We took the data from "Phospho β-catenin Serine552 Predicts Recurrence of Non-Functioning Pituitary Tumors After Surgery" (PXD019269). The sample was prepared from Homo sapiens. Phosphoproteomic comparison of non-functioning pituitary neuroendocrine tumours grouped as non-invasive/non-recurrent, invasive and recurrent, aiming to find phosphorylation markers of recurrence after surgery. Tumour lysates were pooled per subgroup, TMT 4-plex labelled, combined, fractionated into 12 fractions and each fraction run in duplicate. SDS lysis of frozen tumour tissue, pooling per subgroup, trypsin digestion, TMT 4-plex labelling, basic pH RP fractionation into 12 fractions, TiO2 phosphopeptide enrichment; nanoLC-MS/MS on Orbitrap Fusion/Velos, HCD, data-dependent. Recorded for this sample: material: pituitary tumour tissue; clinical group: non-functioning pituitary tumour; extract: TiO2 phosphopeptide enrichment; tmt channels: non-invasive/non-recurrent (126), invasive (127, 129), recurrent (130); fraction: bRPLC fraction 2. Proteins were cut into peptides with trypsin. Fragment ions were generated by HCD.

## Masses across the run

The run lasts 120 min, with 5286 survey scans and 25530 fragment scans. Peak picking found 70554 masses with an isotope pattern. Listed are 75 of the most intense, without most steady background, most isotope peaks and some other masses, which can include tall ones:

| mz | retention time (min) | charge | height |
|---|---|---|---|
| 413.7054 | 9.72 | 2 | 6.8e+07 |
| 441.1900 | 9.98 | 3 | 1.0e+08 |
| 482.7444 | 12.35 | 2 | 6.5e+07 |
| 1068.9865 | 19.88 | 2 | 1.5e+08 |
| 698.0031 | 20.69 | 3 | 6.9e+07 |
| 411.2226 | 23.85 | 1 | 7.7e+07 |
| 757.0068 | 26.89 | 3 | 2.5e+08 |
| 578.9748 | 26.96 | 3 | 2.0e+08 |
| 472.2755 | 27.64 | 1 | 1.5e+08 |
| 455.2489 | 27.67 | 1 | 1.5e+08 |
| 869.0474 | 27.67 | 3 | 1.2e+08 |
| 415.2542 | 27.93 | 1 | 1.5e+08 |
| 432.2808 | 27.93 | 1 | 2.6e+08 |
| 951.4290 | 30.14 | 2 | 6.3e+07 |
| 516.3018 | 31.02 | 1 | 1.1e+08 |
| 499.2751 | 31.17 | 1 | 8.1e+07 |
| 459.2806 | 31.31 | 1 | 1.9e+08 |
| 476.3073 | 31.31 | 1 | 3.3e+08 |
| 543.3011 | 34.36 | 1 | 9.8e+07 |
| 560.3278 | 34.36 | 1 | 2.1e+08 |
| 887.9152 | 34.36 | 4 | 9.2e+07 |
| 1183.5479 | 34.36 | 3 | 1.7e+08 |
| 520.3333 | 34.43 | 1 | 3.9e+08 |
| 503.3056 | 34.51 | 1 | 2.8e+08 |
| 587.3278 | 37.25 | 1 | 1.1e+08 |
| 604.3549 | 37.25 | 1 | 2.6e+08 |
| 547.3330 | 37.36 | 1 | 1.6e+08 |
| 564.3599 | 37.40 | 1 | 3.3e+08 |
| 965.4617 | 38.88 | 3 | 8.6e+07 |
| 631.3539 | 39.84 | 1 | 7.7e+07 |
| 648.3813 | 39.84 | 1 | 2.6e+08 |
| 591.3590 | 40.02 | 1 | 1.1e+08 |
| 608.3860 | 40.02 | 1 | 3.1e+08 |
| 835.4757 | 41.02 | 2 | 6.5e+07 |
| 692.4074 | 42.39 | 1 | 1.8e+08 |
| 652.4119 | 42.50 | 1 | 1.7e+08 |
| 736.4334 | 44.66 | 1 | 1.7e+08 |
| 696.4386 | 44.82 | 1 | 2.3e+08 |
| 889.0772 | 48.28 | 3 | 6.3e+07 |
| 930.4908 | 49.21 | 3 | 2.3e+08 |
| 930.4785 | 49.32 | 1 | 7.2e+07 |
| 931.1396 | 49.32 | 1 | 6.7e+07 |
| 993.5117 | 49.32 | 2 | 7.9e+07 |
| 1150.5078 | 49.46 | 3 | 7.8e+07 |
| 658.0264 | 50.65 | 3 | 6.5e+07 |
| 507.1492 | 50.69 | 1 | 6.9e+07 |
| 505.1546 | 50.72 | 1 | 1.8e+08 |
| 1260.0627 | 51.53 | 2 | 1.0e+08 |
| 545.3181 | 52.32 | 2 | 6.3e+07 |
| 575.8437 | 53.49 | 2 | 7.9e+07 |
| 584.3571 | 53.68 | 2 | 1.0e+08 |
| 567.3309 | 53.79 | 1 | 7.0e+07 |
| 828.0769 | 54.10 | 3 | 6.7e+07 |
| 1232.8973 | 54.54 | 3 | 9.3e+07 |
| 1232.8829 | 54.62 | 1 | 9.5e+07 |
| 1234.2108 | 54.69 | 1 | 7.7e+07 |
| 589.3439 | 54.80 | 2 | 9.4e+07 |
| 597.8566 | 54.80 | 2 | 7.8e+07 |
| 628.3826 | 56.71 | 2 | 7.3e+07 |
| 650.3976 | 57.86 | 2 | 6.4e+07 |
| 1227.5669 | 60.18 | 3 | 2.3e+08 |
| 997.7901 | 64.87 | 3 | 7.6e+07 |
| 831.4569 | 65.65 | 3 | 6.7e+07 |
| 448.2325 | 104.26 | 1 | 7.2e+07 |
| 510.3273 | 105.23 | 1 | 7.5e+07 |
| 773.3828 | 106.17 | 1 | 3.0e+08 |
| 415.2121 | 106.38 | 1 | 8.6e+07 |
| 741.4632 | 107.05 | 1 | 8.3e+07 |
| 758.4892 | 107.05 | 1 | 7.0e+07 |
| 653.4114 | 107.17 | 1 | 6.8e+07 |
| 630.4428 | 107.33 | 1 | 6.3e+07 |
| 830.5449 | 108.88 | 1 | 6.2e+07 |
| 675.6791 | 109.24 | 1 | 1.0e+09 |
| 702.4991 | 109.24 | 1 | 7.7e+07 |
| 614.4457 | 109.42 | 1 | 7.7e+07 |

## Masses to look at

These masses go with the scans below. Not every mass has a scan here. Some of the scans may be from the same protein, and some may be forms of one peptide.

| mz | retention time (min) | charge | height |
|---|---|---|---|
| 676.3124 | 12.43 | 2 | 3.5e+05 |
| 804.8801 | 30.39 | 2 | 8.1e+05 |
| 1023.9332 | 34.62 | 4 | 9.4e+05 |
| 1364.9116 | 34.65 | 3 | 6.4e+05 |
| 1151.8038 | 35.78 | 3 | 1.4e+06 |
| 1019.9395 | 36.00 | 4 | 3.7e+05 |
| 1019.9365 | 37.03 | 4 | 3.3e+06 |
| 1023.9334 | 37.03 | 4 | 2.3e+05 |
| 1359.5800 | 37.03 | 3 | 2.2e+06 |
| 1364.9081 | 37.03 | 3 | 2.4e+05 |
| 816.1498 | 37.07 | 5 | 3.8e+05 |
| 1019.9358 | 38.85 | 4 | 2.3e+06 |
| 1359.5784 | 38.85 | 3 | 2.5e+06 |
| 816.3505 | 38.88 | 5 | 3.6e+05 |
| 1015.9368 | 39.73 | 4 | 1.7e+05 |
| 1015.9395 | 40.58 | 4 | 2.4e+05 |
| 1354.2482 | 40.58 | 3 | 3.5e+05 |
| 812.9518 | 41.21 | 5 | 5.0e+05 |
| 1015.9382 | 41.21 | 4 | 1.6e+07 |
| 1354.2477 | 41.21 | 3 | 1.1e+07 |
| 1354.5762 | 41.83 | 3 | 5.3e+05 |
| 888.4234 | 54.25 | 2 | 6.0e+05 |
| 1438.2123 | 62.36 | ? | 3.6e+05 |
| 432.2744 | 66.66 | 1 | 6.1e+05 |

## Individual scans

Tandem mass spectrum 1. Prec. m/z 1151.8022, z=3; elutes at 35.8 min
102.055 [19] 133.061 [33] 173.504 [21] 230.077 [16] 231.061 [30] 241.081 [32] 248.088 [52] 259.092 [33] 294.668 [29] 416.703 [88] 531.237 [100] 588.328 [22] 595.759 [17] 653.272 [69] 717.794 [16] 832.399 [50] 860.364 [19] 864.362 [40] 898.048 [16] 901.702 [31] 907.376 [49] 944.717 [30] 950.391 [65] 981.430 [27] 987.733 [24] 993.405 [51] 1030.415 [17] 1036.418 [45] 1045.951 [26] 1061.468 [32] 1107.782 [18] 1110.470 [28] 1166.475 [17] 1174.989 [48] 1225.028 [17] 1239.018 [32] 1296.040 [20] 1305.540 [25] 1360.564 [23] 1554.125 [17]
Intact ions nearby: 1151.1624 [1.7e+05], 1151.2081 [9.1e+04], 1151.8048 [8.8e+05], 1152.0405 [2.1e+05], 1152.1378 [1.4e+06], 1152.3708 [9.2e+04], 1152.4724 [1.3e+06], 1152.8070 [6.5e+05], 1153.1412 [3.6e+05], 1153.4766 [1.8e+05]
Matched peaks: 133.06 y1, 248.09 y2, 588.33 b3, 294.67 b3^2+, 832.40 b5, 416.70 b5^2+, 1061.47 b7, 531.24 b7^2+, 595.76 b8^2+, 1305.54 b9, 653.27 b9^2+, 717.79 b10^2+, 860.36 b12^2+, 981.43 b14^2+, 1045.95 b15^2+, 1110.47 b16^2+, 1174.99 b17^2+, 1239.02 b18^2+, 1296.04 b19^2+, 1360.56 b20^2+, 1554.13 b23^2+, 230.08 y2-H2O, 231.06 y2-NH3, 1166.48 b17-NH3^2+, 241.08 int(EE-H2O), 259.09 int(EE), 102.06 imm(E)
Suggested sequence: [TMT6plex]-SRDEDNDEDEERLEEEEQNEEEEVDN 0.99
Protein: DNA polymerase epsilon subunit 3 (POLE3, Q9NRF9)

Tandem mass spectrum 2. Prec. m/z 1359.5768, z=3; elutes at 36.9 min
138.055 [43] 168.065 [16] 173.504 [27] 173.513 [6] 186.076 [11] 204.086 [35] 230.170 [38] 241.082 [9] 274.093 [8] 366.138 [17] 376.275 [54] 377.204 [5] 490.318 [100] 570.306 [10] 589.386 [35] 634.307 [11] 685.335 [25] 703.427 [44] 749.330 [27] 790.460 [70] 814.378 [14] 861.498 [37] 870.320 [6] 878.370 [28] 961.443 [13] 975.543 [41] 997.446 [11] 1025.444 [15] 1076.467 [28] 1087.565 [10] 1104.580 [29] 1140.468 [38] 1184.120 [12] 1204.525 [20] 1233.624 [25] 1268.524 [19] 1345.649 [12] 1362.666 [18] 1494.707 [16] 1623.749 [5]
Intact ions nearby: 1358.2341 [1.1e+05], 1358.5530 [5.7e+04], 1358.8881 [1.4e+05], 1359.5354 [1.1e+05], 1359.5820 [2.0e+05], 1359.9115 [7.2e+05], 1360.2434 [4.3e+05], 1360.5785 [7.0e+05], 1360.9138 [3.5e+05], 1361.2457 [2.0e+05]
Matched peaks: 376.28 y1, 490.32 y2, 589.39 y3, 703.43 y4, 790.46 y5, 861.50 y6, 975.54 y7, 1104.58 y8, 1233.62 y9, 1362.67 y10, 377.20 b1, 634.31 b3, 749.33 b4, 878.37 b5, 1025.44 b6, 1140.47 b7, 1268.52 b8, 1087.57 y8-NH3, 1345.65 y10-NH3, 570.31 b3-CH4SO, 685.34 b4-CH4SO, 814.38 b5-CH4SO, 961.44 b6-CH4SO, 1076.47 b7-CH4SO, 1204.53 b8-CH4SO, 997.45 a6, 230.17 tag ion
Suggested sequence: [TMT6plex]-M[Oxidation]QEDEFDQGNQEQEDNSNAEMEEENASNVNK[TMT6plex] 0.99
Protein: SPARC-like protein 1 (SPARCL1, Q14515)

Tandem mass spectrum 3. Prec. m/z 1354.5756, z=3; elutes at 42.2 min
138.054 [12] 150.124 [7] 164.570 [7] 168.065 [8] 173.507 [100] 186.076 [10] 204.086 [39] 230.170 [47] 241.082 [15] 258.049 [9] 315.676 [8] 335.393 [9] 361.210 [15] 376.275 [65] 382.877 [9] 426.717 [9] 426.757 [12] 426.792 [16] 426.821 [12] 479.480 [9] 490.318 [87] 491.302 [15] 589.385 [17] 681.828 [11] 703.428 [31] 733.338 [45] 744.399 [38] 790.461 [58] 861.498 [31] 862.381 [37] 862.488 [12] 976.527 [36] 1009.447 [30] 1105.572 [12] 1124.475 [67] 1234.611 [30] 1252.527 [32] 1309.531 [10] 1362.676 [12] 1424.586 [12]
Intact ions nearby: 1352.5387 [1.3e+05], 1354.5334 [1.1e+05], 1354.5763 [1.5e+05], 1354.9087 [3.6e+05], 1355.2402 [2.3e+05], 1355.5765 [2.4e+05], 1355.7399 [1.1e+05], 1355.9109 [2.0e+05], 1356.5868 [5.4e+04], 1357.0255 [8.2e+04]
Relative to scan 2, this peptide measures about 15.00 Da lighter. The peaks in common include scan 2's y1, y2, y3, y4, y5 and y6.
Matched peaks: 376.28 y1, 490.32 y2, 589.39 y3, 703.43 y4, 790.46 y5, 861.50 y6, 976.53 y7, 1105.57 y8, 1234.61 y9, 361.21 b1, 733.34 b4, 862.38 b5, 1009.45 b6, 1124.48 b7, 1252.53 b8, 230.17 tag ion
Suggested sequence: [TMT6plex]-MQEDEFDQGNQEQEDNSNAEMEEEN[Deamidated]ASNVNK[TMT6plex] 0.95
Protein: SPARC-like protein 1 (SPARCL1, Q14515)

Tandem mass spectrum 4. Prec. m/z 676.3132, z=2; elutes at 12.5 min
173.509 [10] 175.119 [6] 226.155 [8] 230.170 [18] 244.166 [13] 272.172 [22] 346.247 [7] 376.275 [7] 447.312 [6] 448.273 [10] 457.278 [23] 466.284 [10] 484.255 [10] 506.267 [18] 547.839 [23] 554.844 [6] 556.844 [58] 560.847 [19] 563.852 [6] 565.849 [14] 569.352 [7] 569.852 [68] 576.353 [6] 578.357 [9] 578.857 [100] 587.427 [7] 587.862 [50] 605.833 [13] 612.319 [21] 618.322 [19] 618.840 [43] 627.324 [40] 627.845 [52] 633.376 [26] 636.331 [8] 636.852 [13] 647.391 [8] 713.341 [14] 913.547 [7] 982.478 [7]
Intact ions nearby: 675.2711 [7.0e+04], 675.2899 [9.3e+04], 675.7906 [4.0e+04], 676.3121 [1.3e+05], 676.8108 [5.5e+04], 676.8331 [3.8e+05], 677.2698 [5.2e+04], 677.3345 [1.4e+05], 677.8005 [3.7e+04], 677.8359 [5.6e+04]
Matched peaks: 175.12 y1, 272.17 y2, 713.34 b5, 982.48 b8-H3PO4, 627.32 precursor-H3PO4^2+, 230.17 tag ion
Suggested sequence: [TMT6plex]-HGSSDISS[Phospho]PR 0.70 / [TMT6plex]-HGSSDIS[Phospho]SPR 0.15
Too few site-determining ions to place the modification firmly.
Protein: BUD13 homolog (BUD13, Q9BRD0)

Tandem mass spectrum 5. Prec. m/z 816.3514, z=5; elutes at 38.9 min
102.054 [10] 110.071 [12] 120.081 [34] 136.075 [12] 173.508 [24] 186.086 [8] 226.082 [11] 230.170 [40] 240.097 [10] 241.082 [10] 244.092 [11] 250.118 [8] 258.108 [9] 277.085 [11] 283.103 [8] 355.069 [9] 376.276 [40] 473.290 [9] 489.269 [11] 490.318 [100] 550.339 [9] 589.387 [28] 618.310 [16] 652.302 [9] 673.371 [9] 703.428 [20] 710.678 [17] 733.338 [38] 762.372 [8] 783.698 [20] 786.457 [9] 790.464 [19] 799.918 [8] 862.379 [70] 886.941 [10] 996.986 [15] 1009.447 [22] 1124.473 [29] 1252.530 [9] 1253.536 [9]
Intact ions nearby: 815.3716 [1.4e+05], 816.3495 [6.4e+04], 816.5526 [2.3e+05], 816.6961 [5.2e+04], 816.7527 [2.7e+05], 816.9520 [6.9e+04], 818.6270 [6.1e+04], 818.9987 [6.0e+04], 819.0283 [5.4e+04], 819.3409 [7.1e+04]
Matched peaks: 376.28 y1, 490.32 y2, 589.39 y3, 703.43 y4, 790.46 y5, 489.27 b2, 618.31 b3, 733.34 b4, 862.38 b5, 1009.45 b6, 1124.47 b7, 1252.53 b8, 473.29 y2-NH3, 186.09 int(QG), 240.10 int(QE-H2O), 244.09 int(DQ), 258.11 int(QE), 277.09 int(EM[Oxidation]), 102.05 imm(E), 120.08 imm(F), 230.17 tag ion, 1253.54 b8 isotope
Suggested sequence: [TMT6plex]-MQEDEFDQGNQEQEDNSNAEM[Oxidation]EEENASNVNK[TMT6plex] as its M+1 isotope 0.85
Protein: SPARC-like protein 1 (SPARCL1, Q14515)

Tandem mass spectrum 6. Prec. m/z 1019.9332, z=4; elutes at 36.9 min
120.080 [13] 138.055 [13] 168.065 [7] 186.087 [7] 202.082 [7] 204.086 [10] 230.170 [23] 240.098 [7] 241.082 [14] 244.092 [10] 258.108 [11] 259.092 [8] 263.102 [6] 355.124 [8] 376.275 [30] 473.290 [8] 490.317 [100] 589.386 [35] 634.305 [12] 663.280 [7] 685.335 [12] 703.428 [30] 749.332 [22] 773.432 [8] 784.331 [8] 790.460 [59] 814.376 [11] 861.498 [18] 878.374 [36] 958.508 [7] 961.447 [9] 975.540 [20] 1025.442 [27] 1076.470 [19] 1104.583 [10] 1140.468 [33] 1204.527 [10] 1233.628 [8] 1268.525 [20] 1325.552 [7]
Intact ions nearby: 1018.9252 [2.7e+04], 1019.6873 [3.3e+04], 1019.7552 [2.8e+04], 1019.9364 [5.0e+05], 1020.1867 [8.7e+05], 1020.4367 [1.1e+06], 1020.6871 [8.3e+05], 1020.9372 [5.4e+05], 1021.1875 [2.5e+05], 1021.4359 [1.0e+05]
The same neutral mass as scan 2, in a different charge state and at about the same time. Shared peaks include scan 2's y2, y3, y4, y5, y6, y7, y8 and y9.
Matched peaks: 376.28 y1, 490.32 y2, 589.39 y3, 703.43 y4, 790.46 y5, 861.50 y6, 975.54 y7, 1104.58 y8, 1233.63 y9, 634.31 b3, 749.33 b4, 878.37 b5, 1025.44 b6, 1140.47 b7, 1268.53 b8, 1325.55 b9, 473.29 y2-NH3, 773.43 y5-NH3, 958.51 y7-NH3, 685.34 b4-CH4SO, 814.38 b5-CH4SO, 961.45 b6-CH4SO, 1076.47 b7-CH4SO, 1204.53 b8-CH4SO, 186.09 int(QG), 202.08 int(NS), 240.10 int(QE-H2O), 241.08 int(EE-H2O), 244.09 int(DQ), 258.11 int(QE), 259.09 int(EE), 263.10 int(FD), 120.08 imm(F), 230.17 tag ion
Suggested sequence: [TMT6plex]-M[Oxidation]QEDEFDQGNQEQEDNSNAEMEEENASNVNK[TMT6plex] 0.99
Protein: SPARC-like protein 1 (SPARCL1, Q14515)

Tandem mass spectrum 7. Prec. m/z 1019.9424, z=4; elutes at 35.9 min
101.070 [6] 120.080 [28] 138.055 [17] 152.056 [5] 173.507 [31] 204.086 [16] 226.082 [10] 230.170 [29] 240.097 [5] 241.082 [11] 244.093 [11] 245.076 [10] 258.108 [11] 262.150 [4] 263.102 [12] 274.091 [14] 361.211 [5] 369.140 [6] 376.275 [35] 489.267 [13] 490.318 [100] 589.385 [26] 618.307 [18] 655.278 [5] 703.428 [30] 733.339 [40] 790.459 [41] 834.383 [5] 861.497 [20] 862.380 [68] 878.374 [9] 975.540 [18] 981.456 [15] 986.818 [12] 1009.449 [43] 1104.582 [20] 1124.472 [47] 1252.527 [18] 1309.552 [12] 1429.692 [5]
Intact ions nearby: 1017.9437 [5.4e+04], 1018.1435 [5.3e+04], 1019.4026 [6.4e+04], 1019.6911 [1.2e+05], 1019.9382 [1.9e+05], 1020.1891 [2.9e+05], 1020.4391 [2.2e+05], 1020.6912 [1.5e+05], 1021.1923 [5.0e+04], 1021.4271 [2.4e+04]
The same neutral mass as scan 2, in a different charge state. A modification may sit on another residue here, which would move the fragments between the two sites. Recurring here: scan 2's y1, y2, y3, y4, y5, y6, y7 and y8.
Matched peaks: 376.28 y1, 490.32 y2, 589.39 y3, 703.43 y4, 790.46 y5, 861.50 y6, 975.54 y7, 1104.58 y8, 361.21 b1, 489.27 b2, 618.31 b3, 733.34 b4, 862.38 b5, 1009.45 b6, 1124.47 b7, 1252.53 b8, 1309.55 b9, 834.38 a5, 981.46 a6, 240.10 int(QE-H2O), 244.09 int(DQ), 245.08 int(ED), 258.11 int(QE), 263.10 int(FD), 101.07 imm(Q), 120.08 imm(F), 230.17 tag ion
Suggested sequence: [TMT6plex]-MQEDEFDQGNQEQEDNSNAEM[Oxidation]EEENASNVNK[TMT6plex] 0.90
Protein: SPARC-like protein 1 (SPARCL1, Q14515)

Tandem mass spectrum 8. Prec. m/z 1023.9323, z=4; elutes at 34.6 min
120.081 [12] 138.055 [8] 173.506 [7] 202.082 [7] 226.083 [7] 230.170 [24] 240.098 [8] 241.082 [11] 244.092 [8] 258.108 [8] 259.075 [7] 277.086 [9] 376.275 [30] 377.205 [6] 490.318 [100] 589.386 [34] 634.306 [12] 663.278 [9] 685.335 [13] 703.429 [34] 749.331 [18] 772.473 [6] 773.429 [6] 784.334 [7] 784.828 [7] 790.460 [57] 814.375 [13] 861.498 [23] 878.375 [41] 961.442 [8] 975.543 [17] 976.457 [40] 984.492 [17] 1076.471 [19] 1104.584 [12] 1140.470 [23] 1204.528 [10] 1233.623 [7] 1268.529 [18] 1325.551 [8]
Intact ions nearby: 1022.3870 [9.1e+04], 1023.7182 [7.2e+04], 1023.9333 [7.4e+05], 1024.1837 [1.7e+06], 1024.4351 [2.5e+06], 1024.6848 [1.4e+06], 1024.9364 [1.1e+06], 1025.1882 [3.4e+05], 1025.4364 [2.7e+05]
Relative to scan 7, the neutral mass is about 15.96 Da heavier. Recurring here: that scan's y1, y2, y3, y4, y5, y6, y7 and y8.
Matched peaks: 376.28 y1, 490.32 y2, 589.39 y3, 703.43 y4, 790.46 y5, 861.50 y6, 975.54 y7, 1104.58 y8, 1233.62 y9, 377.21 b1, 634.31 b3, 749.33 b4, 878.38 b5, 1140.47 b7, 1268.53 b8, 1325.55 b9, 773.43 y5-NH3, 685.34 b4-CH4SO, 814.38 b5-CH4SO, 961.44 b6-CH4SO, 1076.47 b7-CH4SO, 1204.53 b8-CH4SO, 202.08 int(NS), 240.10 int(QE-H2O), 244.09 int(DQ), 258.11 int(QE), 259.08 int(EM[Oxidation]-H2O), 277.09 int(EM[Oxidation]), 120.08 imm(F), 230.17 tag ion
Suggested sequence: [TMT6plex]-M[Oxidation]QEDEFDQGNQEQEDNSNAEM[Oxidation]EEENASNVNK[TMT6plex] 0.99
Protein: SPARC-like protein 1 (SPARCL1, Q14515)

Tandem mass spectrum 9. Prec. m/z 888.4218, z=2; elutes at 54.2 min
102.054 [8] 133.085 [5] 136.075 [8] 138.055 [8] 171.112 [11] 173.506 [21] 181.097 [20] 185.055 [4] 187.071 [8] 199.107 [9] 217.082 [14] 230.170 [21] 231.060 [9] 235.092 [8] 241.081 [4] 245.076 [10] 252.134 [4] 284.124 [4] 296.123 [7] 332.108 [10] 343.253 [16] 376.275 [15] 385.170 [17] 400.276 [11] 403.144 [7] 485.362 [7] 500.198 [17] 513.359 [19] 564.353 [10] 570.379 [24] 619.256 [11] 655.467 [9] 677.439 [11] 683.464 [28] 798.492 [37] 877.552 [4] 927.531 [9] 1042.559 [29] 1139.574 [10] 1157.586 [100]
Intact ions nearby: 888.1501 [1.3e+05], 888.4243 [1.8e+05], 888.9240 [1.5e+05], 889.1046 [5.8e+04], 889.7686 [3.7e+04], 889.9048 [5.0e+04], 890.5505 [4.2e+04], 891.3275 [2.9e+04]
Matched peaks: 235.09 y2, 619.26 y6, 343.25 b1, 400.28 b2, 513.36 b3, 570.38 b4, 683.46 b5, 798.49 b6, 927.53 b7, 1042.56 b8, 1157.59 b9, 102.05 y1-H2O, 217.08 y2-H2O, 332.11 y3-H2O, 403.14 y4-H2O, 1139.57 b9-H2O, 485.36 a3, 655.47 a5, 171.11 int(GL), 181.10 int(PT-H2O), 187.07 int(AD), 199.11 int(PT), 231.06 int(DD), 245.08 int(DE), 385.17 int(DPTA), 500.20 int(PTADD), 230.17 tag ion
Suggested sequence: [TMT6plex]-LGLGIDEDDPTADDT 0.99
Protein: Heat shock protein HSP 90-alpha (HSP90AA1, P07900)

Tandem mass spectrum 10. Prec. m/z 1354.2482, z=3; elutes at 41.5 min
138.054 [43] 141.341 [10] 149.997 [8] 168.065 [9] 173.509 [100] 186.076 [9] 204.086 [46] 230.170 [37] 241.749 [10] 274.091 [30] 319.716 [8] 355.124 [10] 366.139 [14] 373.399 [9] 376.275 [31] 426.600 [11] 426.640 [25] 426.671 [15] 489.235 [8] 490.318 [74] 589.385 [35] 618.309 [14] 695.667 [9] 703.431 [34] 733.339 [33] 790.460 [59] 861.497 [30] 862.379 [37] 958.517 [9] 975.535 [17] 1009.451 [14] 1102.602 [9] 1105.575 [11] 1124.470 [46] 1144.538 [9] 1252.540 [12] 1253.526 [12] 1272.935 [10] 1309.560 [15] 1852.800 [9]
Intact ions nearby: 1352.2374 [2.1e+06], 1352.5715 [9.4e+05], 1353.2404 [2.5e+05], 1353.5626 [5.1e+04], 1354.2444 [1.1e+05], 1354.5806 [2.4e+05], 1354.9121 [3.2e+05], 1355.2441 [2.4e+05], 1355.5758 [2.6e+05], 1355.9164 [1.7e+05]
Relative to scan 3, this peptide measures about 0.98 Da lighter. The peaks in common include scan 3's b7, b8, y1, y2, y3, y4, y5 and y6. Moved by the same mass: scan 3's y7 to 975.54.
Matched peaks: 376.28 y1, 490.32 y2, 589.39 y3, 703.43 y4, 790.46 y5, 861.50 y6, 975.54 y7, 618.31 b3, 733.34 b4, 862.38 b5, 1009.45 b6, 1124.47 b7, 1252.54 b8, 1309.56 b9, 958.52 y7-NH3, 230.17 tag ion
Suggested sequence: [TMT6plex]-MQEDEFDQGNQEQEDNSNAEMEEENASNVNK[TMT6plex] 0.90
Protein: SPARC-like protein 1 (SPARCL1, Q14515)

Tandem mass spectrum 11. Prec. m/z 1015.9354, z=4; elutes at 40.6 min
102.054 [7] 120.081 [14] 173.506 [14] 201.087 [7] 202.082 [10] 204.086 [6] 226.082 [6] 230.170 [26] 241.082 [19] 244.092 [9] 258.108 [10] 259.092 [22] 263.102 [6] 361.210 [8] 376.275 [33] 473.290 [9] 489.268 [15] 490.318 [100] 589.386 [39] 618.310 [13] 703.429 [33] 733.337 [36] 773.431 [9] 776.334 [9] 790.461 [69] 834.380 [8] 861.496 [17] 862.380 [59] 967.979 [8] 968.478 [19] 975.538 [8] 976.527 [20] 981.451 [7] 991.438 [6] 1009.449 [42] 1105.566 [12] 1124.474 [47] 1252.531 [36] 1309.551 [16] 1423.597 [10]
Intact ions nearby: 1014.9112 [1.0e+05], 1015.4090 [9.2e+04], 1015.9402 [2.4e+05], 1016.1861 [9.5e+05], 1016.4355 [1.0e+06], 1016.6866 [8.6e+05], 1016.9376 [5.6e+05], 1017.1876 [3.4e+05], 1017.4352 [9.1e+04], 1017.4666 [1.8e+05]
Same neutral mass as scan 10, at another charge. Shared peaks include that scan's b9, y1, y2, y3, y4, y5, y6 and y7.
Matched peaks: 376.28 y1, 490.32 y2, 589.39 y3, 703.43 y4, 790.46 y5, 861.50 y6, 975.54 y7, 361.21 b1, 489.27 b2, 618.31 b3, 733.34 b4, 862.38 b5, 1009.45 b6, 1124.47 b7, 1252.53 b8, 1309.55 b9, 1423.60 b10, 473.29 y2-NH3, 773.43 y5-NH3, 991.44 b6-H2O, 834.38 a5, 981.45 a6, 201.09 int(AE), 202.08 int(NS), 241.08 int(EE-H2O), 244.09 int(DQ), 258.11 int(QE), 259.09 int(EE), 263.10 int(FD), 102.05 imm(E), 120.08 imm(F), 230.17 tag ion
Suggested sequence: [TMT6plex]-MQEDEFDQGNQEQEDNSNAEMEEENASNVNK[TMT6plex] 0.99
Protein: SPARC-like protein 1 (SPARCL1, Q14515)

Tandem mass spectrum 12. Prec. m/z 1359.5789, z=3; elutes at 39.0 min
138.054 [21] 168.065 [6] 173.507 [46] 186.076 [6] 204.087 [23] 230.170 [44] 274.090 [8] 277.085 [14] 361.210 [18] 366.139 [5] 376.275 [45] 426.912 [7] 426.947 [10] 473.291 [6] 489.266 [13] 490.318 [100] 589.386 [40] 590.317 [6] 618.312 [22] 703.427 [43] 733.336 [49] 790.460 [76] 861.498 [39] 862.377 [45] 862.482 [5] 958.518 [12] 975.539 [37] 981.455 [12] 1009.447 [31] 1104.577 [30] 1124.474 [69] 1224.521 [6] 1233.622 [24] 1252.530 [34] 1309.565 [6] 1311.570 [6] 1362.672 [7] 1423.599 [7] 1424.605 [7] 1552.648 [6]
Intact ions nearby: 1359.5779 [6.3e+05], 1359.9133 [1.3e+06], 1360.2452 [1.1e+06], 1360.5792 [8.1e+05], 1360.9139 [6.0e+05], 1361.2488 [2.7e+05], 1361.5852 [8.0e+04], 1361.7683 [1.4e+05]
Same precursor as scan 2, but 2 min later. A modification may sit on another residue here, which would move the fragments between the two sites. The peaks in common include that scan's y3, y4, y5, y6, y7, y8, y9 and y10.
Matched peaks: 376.28 y1, 490.32 y2, 589.39 y3, 703.43 y4, 790.46 y5, 861.50 y6, 975.54 y7, 1104.58 y8, 1233.62 y9, 1362.67 y10, 361.21 b1, 489.27 b2, 618.31 b3, 733.34 b4, 862.38 b5, 1009.45 b6, 1124.47 b7, 1252.53 b8, 1423.60 b10, 473.29 y2-NH3, 958.52 y7-NH3, 590.32 a3, 981.46 a6, 277.09 int(EM[Oxidation]), 230.17 tag ion, 1424.61 b10 isotope
Suggested sequence: [TMT6plex]-MQEDEFDQGNQEQEDNSNAEM[Oxidation]EEENASNVNK[TMT6plex] 0.99
Protein: SPARC-like protein 1 (SPARCL1, Q14515)

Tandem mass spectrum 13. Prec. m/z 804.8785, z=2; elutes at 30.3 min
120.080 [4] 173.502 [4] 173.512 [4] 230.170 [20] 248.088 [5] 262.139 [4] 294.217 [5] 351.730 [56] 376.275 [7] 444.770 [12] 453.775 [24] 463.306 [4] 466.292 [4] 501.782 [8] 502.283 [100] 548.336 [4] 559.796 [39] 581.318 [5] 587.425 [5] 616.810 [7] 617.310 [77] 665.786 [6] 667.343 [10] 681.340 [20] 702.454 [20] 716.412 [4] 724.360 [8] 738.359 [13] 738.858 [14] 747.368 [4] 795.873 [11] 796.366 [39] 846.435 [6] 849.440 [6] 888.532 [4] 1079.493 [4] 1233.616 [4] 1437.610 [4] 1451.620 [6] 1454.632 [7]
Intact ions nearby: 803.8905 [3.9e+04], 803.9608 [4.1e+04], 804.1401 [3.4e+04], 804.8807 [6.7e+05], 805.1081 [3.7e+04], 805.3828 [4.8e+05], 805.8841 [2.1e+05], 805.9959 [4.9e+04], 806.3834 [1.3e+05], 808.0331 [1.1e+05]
Matched peaks: 248.09 y2, 587.43 b1, 702.45 b2, 888.53 b3, 502.28 b4^2+, 559.80 b5^2+, 1233.62 b6, 617.31 b6^2+, 681.34 b7^2+, 738.36 b8^2+, 795.87 precursor-H2O^2+, 796.37 precursor-NH3^2+, 230.17 tag ion, 738.86 b8^2+ isotope
Suggested sequence: [TMT6plex]-K[TMT6plex]DWDDDQND 0.99
Protein: T-complex protein 1 subunit theta (CCT8, P50990)

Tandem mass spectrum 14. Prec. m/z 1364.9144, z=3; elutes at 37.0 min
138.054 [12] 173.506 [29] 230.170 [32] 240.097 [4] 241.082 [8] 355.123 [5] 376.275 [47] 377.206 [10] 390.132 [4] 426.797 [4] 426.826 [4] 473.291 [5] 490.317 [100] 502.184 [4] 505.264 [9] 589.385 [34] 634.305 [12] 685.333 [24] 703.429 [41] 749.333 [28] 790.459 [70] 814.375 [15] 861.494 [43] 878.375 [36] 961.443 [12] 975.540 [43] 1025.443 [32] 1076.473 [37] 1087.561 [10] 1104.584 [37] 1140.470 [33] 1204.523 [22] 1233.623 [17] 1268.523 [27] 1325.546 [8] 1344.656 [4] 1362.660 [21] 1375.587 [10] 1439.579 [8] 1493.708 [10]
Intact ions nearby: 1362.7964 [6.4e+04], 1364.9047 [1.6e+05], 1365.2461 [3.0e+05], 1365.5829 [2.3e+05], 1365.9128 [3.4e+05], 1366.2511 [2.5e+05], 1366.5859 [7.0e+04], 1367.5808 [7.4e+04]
The same neutral mass as scan 8, in a different charge state, but 2 min later. Recurring here: scan 8's y2, y3, y4, y5, y6, y7, y8 and y9.
Matched peaks: 376.28 y1, 490.32 y2, 589.39 y3, 703.43 y4, 790.46 y5, 861.49 y6, 975.54 y7, 1104.58 y8, 1233.62 y9, 1362.66 y10, 377.21 b1, 505.26 b2, 634.31 b3, 749.33 b4, 878.38 b5, 1025.44 b6, 1140.47 b7, 1268.52 b8, 1325.55 b9, 1439.58 b10, 473.29 y2-NH3, 1087.56 y8-NH3, 1344.66 y10-H2O, 1375.59 y22-H2O^2+, 685.33 b4-CH4SO, 814.38 b5-CH4SO, 961.44 b6-CH4SO, 1076.47 b7-CH4SO, 1204.52 b8-CH4SO, 230.17 tag ion
Suggested sequence: [TMT6plex]-M[Oxidation]QEDEFDQGNQEQEDNSNAEM[Oxidation]EEENASNVNK[TMT6plex] 0.99
Protein: SPARC-like protein 1 (SPARCL1, Q14515)

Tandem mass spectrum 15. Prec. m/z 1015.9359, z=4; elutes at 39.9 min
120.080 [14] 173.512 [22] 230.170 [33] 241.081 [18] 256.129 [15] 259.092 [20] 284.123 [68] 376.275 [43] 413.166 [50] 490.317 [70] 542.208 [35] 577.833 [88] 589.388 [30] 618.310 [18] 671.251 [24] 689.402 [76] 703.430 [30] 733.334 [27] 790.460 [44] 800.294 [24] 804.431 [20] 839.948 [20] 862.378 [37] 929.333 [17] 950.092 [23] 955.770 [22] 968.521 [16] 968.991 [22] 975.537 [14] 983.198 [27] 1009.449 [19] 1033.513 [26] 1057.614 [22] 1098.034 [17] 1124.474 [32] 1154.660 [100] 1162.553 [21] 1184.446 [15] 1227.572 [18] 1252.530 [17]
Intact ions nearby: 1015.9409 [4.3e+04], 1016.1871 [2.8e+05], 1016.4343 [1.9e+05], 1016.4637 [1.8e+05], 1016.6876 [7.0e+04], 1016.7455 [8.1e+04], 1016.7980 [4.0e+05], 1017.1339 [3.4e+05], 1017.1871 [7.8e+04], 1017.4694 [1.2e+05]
Same precursor as scan 11. Recurring here: scan 11's b7, b8, y1, y2, y3, y4, y5 and y7.
Matched peaks: 376.28 y1, 490.32 y2, 589.39 y3, 703.43 y4, 790.46 y5, 975.54 y7, 618.31 b3, 733.33 b4, 862.38 b5, 1009.45 b6, 1124.47 b7, 1252.53 b8, 120.08 imm(F), 230.17 tag ion
Suggested sequence: [TMT6plex]-MQEDEFDQGNQEQEDNSNAEMEEENASNVNK[TMT6plex] 0.90
Protein: SPARC-like protein 1 (SPARCL1, Q14515)

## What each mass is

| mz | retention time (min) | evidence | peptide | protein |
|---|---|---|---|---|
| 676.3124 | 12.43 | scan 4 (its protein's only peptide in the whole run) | [TMT6plex]-HGSSDISS[Phospho]PR (site uncertain) | BUD13 (rests on one peptide) |
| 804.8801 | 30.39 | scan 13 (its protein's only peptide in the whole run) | [TMT6plex]-K[TMT6plex]DWDDDQND | CCT8 (rests on one peptide) |
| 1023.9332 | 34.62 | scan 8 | [TMT6plex]-M[Oxidation]QEDEFDQGNQEQEDNSNAEM[Oxidation]EEENASNVNK[TMT6plex] | SPARCL1 |
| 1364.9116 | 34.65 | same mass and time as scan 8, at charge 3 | [TMT6plex]-M[Oxidation]QEDEFDQGNQEQEDNSNAEM[Oxidation]EEENASNVNK[TMT6plex] | SPARCL1 |
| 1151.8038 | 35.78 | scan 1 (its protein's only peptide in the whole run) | [TMT6plex]-SRDEDNDEDEERLEEEEQNEEEEVDN | POLE3 (rests on one peptide) |
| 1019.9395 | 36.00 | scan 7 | [TMT6plex]-MQEDEFDQGNQEQEDNSNAEM[Oxidation]EEENASNVNK[TMT6plex] | SPARCL1 |
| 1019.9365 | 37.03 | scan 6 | [TMT6plex]-M[Oxidation]QEDEFDQGNQEQEDNSNAEMEEENASNVNK[TMT6plex] | SPARCL1 |
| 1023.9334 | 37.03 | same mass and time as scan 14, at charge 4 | [TMT6plex]-M[Oxidation]QEDEFDQGNQEQEDNSNAEM[Oxidation]EEENASNVNK[TMT6plex] | SPARCL1 |
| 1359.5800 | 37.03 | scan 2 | [TMT6plex]-M[Oxidation]QEDEFDQGNQEQEDNSNAEMEEENASNVNK[TMT6plex] | SPARCL1 |
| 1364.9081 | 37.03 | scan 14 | [TMT6plex]-M[Oxidation]QEDEFDQGNQEQEDNSNAEM[Oxidation]EEENASNVNK[TMT6plex] | SPARCL1 |
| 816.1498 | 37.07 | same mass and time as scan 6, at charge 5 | [TMT6plex]-M[Oxidation]QEDEFDQGNQEQEDNSNAEMEEENASNVNK[TMT6plex] | SPARCL1 |
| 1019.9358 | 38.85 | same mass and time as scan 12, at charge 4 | [TMT6plex]-MQEDEFDQGNQEQEDNSNAEM[Oxidation]EEENASNVNK[TMT6plex] | SPARCL1 |
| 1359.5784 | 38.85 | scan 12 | [TMT6plex]-MQEDEFDQGNQEQEDNSNAEM[Oxidation]EEENASNVNK[TMT6plex] | SPARCL1 |
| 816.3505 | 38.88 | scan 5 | [TMT6plex]-MQEDEFDQGNQEQEDNSNAEM[Oxidation]EEENASNVNK[TMT6plex] as its M+1 isotope | SPARCL1 |
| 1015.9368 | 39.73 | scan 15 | [TMT6plex]-MQEDEFDQGNQEQEDNSNAEMEEENASNVNK[TMT6plex] | SPARCL1 |
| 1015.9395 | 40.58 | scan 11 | [TMT6plex]-MQEDEFDQGNQEQEDNSNAEMEEENASNVNK[TMT6plex] | SPARCL1 |
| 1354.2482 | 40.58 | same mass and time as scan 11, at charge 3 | [TMT6plex]-MQEDEFDQGNQEQEDNSNAEMEEENASNVNK[TMT6plex] | SPARCL1 |
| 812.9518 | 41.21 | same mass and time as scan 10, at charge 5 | [TMT6plex]-MQEDEFDQGNQEQEDNSNAEMEEENASNVNK[TMT6plex] | SPARCL1 |
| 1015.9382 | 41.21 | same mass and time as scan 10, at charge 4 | [TMT6plex]-MQEDEFDQGNQEQEDNSNAEMEEENASNVNK[TMT6plex] | SPARCL1 |
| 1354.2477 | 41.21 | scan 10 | [TMT6plex]-MQEDEFDQGNQEQEDNSNAEMEEENASNVNK[TMT6plex] | SPARCL1 |
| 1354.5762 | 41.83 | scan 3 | [TMT6plex]-MQEDEFDQGNQEQEDNSNAEMEEEN[Deamidated]ASNVNK[TMT6plex] | SPARCL1 |
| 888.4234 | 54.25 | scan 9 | [TMT6plex]-LGLGIDEDDPTADDT | HSP90AA1 |
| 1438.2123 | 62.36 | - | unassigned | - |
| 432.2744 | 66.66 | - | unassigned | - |